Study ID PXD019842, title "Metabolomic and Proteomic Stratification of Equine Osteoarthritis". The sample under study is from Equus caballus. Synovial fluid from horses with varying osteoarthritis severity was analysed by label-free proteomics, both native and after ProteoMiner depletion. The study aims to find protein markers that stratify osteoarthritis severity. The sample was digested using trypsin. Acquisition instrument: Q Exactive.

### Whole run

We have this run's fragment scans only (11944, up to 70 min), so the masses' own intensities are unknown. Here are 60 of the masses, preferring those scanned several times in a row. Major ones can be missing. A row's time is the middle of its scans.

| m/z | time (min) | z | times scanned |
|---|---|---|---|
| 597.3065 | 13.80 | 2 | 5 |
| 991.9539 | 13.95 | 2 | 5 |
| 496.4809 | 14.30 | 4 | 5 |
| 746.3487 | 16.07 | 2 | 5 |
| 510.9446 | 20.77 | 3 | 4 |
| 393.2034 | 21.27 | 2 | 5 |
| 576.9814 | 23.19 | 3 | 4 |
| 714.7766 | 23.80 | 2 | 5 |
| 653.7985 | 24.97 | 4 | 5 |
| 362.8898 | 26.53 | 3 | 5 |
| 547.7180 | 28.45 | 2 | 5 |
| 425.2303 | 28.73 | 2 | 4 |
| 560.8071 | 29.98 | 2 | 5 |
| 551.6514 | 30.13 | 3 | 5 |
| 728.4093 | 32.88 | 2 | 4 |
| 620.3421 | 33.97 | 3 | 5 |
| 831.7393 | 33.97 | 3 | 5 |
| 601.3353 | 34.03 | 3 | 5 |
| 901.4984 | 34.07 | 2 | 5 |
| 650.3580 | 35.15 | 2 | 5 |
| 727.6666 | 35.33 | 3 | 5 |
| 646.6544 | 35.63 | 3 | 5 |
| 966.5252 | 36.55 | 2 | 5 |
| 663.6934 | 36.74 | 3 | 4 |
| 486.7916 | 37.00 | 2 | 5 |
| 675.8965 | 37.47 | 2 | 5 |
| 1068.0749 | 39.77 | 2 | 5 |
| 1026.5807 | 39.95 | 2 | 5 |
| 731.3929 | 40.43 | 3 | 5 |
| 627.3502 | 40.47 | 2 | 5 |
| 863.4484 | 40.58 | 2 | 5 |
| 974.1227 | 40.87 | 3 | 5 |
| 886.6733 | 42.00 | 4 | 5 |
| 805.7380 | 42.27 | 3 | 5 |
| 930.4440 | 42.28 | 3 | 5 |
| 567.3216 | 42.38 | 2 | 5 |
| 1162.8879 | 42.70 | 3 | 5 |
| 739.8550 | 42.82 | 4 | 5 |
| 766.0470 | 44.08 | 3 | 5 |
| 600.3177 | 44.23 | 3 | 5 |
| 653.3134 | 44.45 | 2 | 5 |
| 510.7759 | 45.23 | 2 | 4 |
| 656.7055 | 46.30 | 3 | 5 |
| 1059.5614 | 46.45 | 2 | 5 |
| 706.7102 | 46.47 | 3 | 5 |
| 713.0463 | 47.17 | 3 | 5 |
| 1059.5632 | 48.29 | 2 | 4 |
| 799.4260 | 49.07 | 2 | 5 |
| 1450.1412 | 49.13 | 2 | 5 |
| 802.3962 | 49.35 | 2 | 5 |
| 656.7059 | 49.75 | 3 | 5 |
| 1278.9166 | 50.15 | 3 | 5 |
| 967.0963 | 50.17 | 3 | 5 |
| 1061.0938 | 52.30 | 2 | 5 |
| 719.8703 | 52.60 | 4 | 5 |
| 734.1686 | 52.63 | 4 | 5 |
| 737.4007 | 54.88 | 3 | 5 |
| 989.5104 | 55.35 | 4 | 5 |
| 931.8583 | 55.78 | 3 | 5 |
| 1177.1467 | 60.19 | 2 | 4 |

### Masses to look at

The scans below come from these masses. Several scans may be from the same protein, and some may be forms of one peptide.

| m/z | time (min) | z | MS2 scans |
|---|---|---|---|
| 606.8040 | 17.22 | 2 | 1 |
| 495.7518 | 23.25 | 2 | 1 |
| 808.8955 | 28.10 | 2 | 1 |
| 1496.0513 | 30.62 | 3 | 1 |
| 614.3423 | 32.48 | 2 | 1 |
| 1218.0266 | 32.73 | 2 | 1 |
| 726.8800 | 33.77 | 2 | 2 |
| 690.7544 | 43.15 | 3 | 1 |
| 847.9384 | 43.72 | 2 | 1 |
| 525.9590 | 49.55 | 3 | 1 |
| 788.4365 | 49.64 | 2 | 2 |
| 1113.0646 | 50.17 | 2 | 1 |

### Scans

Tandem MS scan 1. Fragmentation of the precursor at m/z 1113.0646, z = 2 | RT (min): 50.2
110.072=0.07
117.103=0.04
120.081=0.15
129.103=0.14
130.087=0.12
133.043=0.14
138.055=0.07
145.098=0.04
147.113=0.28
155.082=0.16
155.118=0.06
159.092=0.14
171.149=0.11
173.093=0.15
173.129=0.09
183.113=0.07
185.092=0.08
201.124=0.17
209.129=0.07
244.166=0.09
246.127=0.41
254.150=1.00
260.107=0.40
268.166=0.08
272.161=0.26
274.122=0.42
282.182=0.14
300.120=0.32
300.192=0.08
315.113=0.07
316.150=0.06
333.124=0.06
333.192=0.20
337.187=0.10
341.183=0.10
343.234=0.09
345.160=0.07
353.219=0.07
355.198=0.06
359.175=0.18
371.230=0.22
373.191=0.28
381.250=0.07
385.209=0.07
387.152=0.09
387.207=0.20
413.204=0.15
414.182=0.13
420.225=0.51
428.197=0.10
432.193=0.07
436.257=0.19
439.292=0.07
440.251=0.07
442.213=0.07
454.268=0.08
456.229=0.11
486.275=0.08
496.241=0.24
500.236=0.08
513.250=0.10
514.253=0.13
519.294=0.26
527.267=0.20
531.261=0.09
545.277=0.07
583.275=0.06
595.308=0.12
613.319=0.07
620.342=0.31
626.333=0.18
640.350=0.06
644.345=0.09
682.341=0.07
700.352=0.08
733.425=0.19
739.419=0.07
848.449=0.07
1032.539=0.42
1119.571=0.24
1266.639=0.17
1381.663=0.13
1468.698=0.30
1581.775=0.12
Interpretation: ATVVC(cam)LISDFSPSDLTVSWK 0.99
Identified fragments: {"imm F": 120.081, "y(1)-H2O": 129.103, "y(1)-NH3": 130.087, "imm C(cam)": 133.043, "a(2)": 145.098, "y(1)": 147.113, "b(2)-H2O": 155.082, "imm W": 159.092, "b(2)": 173.093, "int. TV-CO": 173.129, "int. TV-H2O": 183.113, "int. SP": 185.092, "int. TV": 201.124, "a(3)": 244.166, "int. C(cam)L-CO": 246.127, "b(3)-H2O": 254.150, "int. VC(cam)": 260.107, "b(3)": 272.161, "int. C(cam)L": 274.122, "int. TVV-H2O": 282.182, "int. PSD": 300.120, "int. TVV": 300.192, "int. ISD": 316.150, "y(2)": 333.192, "a(4)": 343.234, "b(4)-H2O": 353.219, "int. VVC(cam)": 359.175, "b(4)": 371.230, "int. VC(cam)L": 373.191, "int. SPSD": 387.152, "int. C(cam)LI": 387.207, "int. PSDL": 413.204, "y(3)": 420.225, "int. VC(cam)LI": 486.275, "b(5)-H2O": 513.250, "int. PSDLT": 514.253, "y(4)": 519.294, "b(5)": 531.261, "int. PSDLTV": 613.319, "y(5)": 620.342, "b(6)-H2O": 626.333, "b(6)": 644.345, "y(6)": 733.425, "b(7)-H2O": 739.419, "y(7)": 848.449, "y(9)": 1032.539, "y(10)": 1119.571, "y(11)": 1266.639, "y(12)": 1381.663, "y(13)": 1468.698, "y(14)": 1581.775}

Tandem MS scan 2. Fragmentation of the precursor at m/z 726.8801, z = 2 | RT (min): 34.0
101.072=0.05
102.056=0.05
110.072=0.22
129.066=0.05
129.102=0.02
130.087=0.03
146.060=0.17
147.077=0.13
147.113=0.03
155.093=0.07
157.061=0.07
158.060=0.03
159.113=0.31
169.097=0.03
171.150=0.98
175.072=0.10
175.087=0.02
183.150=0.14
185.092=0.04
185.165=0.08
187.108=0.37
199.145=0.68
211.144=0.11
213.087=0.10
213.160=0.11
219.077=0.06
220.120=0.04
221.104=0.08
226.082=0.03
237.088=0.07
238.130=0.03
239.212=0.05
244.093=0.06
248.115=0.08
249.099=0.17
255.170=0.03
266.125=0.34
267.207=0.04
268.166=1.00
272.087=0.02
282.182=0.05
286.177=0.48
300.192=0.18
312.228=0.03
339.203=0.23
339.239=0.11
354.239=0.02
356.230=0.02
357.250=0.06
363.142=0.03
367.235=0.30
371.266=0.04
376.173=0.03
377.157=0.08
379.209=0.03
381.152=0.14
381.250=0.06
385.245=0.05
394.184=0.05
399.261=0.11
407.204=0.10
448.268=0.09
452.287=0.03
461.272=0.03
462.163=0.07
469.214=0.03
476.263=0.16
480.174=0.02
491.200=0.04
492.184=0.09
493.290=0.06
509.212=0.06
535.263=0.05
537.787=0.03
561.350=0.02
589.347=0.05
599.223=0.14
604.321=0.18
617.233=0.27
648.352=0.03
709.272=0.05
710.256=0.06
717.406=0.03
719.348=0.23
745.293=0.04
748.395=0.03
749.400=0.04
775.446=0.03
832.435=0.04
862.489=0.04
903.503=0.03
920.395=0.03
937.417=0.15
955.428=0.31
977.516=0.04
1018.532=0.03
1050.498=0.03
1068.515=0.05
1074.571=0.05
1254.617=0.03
Interpretation: not identified

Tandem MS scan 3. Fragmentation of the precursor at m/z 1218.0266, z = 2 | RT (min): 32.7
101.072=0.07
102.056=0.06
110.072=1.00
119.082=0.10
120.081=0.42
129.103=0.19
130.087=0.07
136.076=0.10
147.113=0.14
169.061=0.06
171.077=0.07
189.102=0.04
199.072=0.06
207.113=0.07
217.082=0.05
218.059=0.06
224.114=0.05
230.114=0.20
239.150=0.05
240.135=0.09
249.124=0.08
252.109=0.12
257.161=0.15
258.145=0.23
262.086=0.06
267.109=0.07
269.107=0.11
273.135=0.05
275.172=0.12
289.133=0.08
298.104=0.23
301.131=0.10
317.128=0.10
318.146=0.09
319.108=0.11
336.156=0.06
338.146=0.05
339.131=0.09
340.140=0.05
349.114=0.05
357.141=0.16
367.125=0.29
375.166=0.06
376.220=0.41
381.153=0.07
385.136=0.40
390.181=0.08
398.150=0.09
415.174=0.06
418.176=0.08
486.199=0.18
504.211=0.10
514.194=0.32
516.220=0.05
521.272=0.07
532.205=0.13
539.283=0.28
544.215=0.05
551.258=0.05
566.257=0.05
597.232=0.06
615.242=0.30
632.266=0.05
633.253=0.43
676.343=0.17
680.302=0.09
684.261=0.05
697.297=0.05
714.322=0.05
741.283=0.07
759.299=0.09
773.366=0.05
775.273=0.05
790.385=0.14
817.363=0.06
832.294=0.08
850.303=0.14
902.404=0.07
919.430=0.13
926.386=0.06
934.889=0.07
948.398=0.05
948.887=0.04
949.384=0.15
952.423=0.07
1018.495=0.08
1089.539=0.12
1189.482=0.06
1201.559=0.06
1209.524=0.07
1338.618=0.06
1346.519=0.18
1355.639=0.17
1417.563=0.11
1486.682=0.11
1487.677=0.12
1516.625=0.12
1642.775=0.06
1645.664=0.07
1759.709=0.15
Interpretation: EGMVSIMSYRN(deam)ADYSYSM(ox)WK 0.25 / EGMVSIM(ox)SYRNADYSYSMWK as its M+1 isotope 0.20
Identified fragments (top candidate): {"a(1)": 102.056, "y(1)-H2O": 129.103, "y(1)-NH3": 130.087, "imm Y": 136.076, "y(1)": 147.113, "b(2)-H2O": 169.061, "b(5)-H2O": 486.199, "b(5)": 504.211, "y(6)": 817.363, "b(16)-NH3²⁺": 926.386, "b(16)²⁺": 934.889, "prec-NH3²⁺": 1209.524}

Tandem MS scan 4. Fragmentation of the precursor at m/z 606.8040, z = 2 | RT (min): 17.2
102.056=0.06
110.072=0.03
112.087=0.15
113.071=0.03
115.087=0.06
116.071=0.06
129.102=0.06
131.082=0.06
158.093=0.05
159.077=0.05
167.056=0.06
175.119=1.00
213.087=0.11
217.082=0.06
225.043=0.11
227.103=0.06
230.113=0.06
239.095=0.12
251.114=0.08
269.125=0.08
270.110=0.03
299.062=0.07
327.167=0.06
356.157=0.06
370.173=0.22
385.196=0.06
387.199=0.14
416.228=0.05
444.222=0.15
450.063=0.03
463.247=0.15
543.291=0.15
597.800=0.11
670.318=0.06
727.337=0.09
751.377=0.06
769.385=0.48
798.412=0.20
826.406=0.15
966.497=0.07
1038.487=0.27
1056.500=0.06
Interpretation: KGNSGPEGAPGNK 0.30
Identified fragments: {"imm E": 102.056, "y(1)-H2O": 129.102, "int. PGN": 269.125, "int. NSGP": 356.157, "b(4)-NH3": 370.173, "y(8)²⁺": 385.196, "b(4)": 387.199, "a(5)": 416.228, "b(5)": 444.222, "y(6)": 543.291, "prec-H2O²⁺": 597.800, "b(7)": 670.318, "b(8)": 727.337, "y(8)-H2O": 751.377, "y(8)": 769.385, "y(9)": 826.406}

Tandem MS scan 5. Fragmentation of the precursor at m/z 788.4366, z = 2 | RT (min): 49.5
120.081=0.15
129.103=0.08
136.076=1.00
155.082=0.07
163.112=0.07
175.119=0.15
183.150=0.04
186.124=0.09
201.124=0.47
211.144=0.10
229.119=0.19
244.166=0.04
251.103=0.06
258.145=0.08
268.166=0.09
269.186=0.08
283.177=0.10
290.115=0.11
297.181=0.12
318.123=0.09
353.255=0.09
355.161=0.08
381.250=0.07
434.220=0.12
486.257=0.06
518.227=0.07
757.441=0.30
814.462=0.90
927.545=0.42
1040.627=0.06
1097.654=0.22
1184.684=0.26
Interpretation: DLYSGLIGPLIVC(cam)R 0.99
Identified fragments: {"imm Y": 136.076, "int. GP": 155.082, "y(1)": 175.119, "int. PL-CO": 183.150, "a(2)": 201.124, "int. PL": 211.144, "b(2)": 229.119, "int. YS": 251.103, "int. SGL": 258.145, "int. IGP": 268.166, "y(2)-NH3": 318.123, "int. LIGP": 381.250, "y(3)": 434.220, "b(5)-H2O": 518.227, "y(6)": 757.441, "y(7)": 814.462, "y(8)": 927.545, "y(9)": 1040.627, "y(10)": 1097.654, "y(11)": 1184.684}

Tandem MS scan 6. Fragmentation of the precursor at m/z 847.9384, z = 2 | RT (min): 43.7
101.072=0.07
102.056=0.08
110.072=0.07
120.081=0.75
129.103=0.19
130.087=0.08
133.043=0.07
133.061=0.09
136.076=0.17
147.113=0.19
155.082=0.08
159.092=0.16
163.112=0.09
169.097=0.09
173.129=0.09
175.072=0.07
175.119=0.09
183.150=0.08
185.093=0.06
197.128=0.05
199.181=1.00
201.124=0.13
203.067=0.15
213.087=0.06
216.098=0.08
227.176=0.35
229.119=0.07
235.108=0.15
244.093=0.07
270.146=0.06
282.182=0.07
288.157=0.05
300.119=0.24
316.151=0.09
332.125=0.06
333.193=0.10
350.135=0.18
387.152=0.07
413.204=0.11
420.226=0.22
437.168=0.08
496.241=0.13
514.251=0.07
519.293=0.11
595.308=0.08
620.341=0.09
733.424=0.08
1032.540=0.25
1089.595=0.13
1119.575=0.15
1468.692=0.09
Relative to scan 1, this peptide measures about 530.25 Da lighter. Shared peaks include scan 1's y(2), y(3), y(4), y(5), y(6), y(9), y(10) and y(13).
Interpretation: LISDFSPSDLTVSWK 0.99
Identified fragments: {"imm F": 120.081, "y(1)-H2O": 129.103, "y(1)-NH3": 130.087, "y(1)": 147.113, "imm W": 159.092, "int. IS-CO": 173.129, "int. SD-CO": 175.072, "int. SP": 185.093, "a(2)": 199.181, "int. IS": 201.124, "int. SD": 203.067, "b(2)": 227.176, "int. DL": 229.119, "int. FS": 235.108, "int. TVS-H2O": 270.146, "int. TVS": 288.157, "int. PSD": 300.119, "int. ISD": 316.151, "int. SDF-H2O": 332.125, "y(2)": 333.193, "int. SDF": 350.135, "int. SPSD": 387.152, "int. PSDL": 413.204, "y(3)": 420.226, "int. SDFS": 437.168, "int. PSDLT": 514.251, "y(4)": 519.293, "y(5)": 620.341, "y(6)": 733.424, "y(9)": 1032.540, "y(10)": 1119.575, "y(13)": 1468.692}

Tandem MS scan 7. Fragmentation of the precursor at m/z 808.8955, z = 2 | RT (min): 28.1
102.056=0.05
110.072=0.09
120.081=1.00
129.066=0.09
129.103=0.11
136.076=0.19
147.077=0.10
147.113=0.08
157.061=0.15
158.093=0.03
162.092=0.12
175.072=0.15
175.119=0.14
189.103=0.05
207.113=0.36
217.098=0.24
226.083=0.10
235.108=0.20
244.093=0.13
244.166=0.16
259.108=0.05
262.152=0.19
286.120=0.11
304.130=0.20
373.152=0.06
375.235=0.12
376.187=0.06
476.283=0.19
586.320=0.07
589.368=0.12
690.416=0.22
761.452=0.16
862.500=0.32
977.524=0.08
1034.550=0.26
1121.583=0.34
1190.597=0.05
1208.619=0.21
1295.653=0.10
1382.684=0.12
Interpretation: FSSSSSGN(deam)TATLTISR 0.99
Identified fragments: {"imm F": 120.081, "int. SS-CO": 147.077, "int. SS-H2O": 157.061, "y(1)-NH3": 158.093, "int. SS": 175.072, "y(1)": 175.119, "a(2)": 207.113, "b(2)-H2O": 217.098, "b(2)": 235.108, "y(2)": 262.152, "b(3)-H2O": 304.130, "y(3)": 375.235, "y(4)": 476.283, "y(5)": 589.368, "y(6)": 690.416, "y(7)": 761.452, "y(8)": 862.500, "y(9)": 977.524, "y(10)": 1034.550, "y(11)": 1121.583, "y(12)-H2O": 1190.597, "y(12)": 1208.619, "y(13)": 1295.653, "y(14)": 1382.684}

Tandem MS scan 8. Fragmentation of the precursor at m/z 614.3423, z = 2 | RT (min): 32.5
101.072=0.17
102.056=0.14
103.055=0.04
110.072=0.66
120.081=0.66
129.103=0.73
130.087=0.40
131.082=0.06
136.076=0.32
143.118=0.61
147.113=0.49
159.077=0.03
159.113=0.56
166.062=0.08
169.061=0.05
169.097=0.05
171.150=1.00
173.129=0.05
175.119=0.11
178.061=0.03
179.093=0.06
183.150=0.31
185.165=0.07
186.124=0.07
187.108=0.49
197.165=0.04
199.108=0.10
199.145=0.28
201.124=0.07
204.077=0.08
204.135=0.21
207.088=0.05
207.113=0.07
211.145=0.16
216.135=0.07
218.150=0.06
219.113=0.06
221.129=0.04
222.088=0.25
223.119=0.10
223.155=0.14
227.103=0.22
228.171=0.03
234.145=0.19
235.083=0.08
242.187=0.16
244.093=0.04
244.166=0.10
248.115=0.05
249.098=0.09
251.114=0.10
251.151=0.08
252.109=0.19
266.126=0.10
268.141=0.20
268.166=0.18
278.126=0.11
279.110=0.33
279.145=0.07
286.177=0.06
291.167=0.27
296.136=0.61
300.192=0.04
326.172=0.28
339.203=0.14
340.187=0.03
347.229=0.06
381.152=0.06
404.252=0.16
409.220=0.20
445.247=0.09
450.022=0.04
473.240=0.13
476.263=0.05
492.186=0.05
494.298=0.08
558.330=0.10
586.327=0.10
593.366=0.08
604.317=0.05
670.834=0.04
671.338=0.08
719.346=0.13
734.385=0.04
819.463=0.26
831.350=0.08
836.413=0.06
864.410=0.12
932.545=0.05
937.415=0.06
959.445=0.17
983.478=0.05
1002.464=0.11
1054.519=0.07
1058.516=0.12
Interpretation: TH(cam)IPEVFLSK 0.60 / (cam)-THIPEVFLSK 0.30
Identified fragments (top candidate): {"imm E": 102.056, "imm H": 110.072, "imm F": 120.081, "y(1)-H2O": 129.103, "y(1)-NH3": 130.087, "y(1)": 147.113, "y(2)-H2O": 216.135, "y(2)": 234.145, "a(2)": 268.141, "b(2)-H2O": 278.126, "b(2)": 296.136, "int. PEV": 326.172, "int. IPE": 340.187, "y(3)": 347.229, "b(3)": 409.220, "int. PEVF": 473.240, "y(4)": 494.298, "int. PEVFL": 586.327, "y(5)": 593.366, "b(6)": 734.385, "y(7)": 819.463, "y(8)": 932.545}

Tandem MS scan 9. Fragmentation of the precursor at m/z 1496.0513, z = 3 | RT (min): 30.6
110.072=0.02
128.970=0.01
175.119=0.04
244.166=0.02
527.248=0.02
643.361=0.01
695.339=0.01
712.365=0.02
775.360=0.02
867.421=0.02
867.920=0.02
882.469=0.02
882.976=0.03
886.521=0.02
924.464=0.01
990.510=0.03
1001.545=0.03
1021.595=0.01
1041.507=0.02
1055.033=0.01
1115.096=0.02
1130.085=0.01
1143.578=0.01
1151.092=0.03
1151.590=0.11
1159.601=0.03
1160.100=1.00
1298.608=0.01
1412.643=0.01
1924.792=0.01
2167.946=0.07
Interpretation: TDFC(cam)HHPLSHGFDYFHGLPVTNLRDC(cam)KPGEGTVFTTGIR 0.35
Identified fragments: {"imm H": 110.072, "y(1)": 175.119, "y(21)-NH3²⁺": 1151.092, "y(21)²⁺": 1159.601}

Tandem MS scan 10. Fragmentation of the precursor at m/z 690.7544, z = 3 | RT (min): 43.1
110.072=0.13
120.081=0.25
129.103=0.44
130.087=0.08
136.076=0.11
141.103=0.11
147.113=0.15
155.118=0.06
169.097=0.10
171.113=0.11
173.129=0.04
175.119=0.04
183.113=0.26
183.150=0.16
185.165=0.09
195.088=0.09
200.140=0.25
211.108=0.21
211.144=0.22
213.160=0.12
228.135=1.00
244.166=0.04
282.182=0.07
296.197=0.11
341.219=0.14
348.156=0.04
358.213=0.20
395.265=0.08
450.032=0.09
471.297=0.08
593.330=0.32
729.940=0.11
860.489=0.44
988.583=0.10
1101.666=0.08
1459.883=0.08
Interpretation: LNLVATPLFLKPGIPYSVK 0.90
Identified fragments: {"imm F": 120.081, "y(1)-H2O": 129.103, "y(1)-NH3": 130.087, "imm Y": 136.076, "y(1)": 147.113, "int. VA": 171.113, "int. PL-CO": 183.150, "int. LV-CO": 185.165, "a(2)": 200.140, "b(2)-NH3": 211.108, "int. PL": 211.144, "int. LV": 213.160, "b(2)": 228.135, "b(3)": 341.219, "int. PYS": 348.156, "int. PLF": 358.213, "int. PLFL": 471.297, "y(5)": 593.330, "y(13)²⁺": 729.940, "y(8)": 860.489, "y(9)": 988.583, "y(10)": 1101.666}

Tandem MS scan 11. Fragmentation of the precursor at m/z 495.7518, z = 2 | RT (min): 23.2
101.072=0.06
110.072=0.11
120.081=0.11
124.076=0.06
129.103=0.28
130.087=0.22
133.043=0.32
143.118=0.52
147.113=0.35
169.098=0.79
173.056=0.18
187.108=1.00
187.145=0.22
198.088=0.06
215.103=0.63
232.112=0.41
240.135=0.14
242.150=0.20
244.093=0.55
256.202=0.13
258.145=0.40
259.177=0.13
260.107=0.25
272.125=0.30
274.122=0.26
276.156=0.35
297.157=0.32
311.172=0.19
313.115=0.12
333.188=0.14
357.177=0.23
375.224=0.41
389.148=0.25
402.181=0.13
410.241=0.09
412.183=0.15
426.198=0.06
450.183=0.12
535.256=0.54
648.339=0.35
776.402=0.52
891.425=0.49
Interpretation: VDGALC(cam)VEK 0.99
Identified fragments: {"y(1)-H2O": 129.103, "y(1)-NH3": 130.087, "imm C(cam)": 133.043, "y(1)": 147.113, "int. DG": 173.056, "a(2)": 187.108, "b(2)": 215.103, "int. C(cam)V-CO": 232.112, "int. GAL": 242.150, "int. DGA": 244.093, "y(2)-H2O": 258.145, "int. C(cam)V": 260.107, "b(3)": 272.125, "int. LC(cam)": 274.122, "y(2)": 276.156, "int. DGAL": 357.177, "y(3)": 375.224, "int. C(cam)VE": 389.148, "int. GALC(cam)": 402.181, "y(4)": 535.256, "y(5)": 648.339, "y(7)": 776.402, "y(8)": 891.425}

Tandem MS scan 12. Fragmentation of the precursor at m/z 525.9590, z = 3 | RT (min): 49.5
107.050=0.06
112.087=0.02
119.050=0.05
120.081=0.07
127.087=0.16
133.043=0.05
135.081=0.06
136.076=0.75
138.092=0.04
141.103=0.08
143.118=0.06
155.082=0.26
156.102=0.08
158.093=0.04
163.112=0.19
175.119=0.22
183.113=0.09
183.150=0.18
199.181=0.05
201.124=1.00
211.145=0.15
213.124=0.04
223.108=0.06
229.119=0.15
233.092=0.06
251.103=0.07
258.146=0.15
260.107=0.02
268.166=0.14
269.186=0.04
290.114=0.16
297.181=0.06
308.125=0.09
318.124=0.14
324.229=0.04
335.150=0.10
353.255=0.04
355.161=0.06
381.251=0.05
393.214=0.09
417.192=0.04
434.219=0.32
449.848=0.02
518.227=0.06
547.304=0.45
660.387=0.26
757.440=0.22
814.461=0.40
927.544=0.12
Same neutral mass as scan 5, at another charge and at about the same time. The peaks in common include scan 5's b(2), y(1), y(3), y(6), y(7) and y(8).
Interpretation: DLYSGLIGPLIVC(cam)R 0.99
Identified fragments: {"imm R-NH3": 112.087, "int. GP-CO": 127.087, "imm C(cam)": 133.043, "imm Y": 136.076, "int. GP": 155.082, "y(1)-NH3": 158.093, "y(1)": 175.119, "int. PL-CO": 183.150, "a(2)": 201.124, "int. PL": 211.145, "int. YS-CO": 223.108, "b(2)": 229.119, "int. YS-H2O": 233.092, "int. YS": 251.103, "int. SGL": 258.146, "int. VC(cam)": 260.107, "int. IGP": 268.166, "int. YSG-H2O": 290.114, "int. YSG": 308.125, "y(2)-NH3": 318.124, "int. PLI": 324.229, "y(2)": 335.150, "int. LIGP": 381.251, "y(3)-NH3": 417.192, "y(3)": 434.219, "b(5)-H2O": 518.227, "y(4)": 547.304, "y(5)": 660.387, "y(6)": 757.440, "y(7)": 814.461, "y(8)": 927.544}

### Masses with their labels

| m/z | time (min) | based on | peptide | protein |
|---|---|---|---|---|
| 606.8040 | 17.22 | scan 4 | KGNSGPEGAPGNK (only a guess) | - |
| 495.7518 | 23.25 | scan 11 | VDGALC(cam)VEK | HPX |
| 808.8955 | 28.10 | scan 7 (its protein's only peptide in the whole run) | FSSSSSGN(deam)TATLTISR | Ig-like domain-containing protein (A0A3Q2I2H1) (rests on one peptide) |
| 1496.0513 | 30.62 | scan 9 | TDFC(cam)HHPLSHGFDYFHGLPVTNLRDC(cam)KPGEGTVFTTGIR (only a guess) | - |
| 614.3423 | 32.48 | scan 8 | TH(cam)IPEVFLSK (site uncertain) | Vitamin D-binding protein (F6T0P6) |
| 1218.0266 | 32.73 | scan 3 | EGMVSIMSYRN(deam)ADYSYSM(ox)WK (only a guess) | Complement C5 (A0A9L0RMF3), if the peptide is right |
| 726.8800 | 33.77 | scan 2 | unassigned | - |
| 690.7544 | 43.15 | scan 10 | LNLVATPLFLKPGIPYSVK | Complement C5 (A0A9L0RMF3) |
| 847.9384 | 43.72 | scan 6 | LISDFSPSDLTVSWK | IGL |
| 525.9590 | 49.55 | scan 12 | DLYSGLIGPLIVC(cam)R | Ceruloplasmin (F6PQ46) |
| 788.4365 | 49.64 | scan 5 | DLYSGLIGPLIVC(cam)R | Ceruloplasmin (F6PQ46) |
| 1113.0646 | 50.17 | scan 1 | ATVVC(cam)LISDFSPSDLTVSWK | IGL |

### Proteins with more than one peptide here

- Scans 1 and 6: 2 peptides of Immmunoglobulin lambda light chain variable region (IGL, A0A0A1E6F3). These scans cover residues 154-173 of its 225 residues.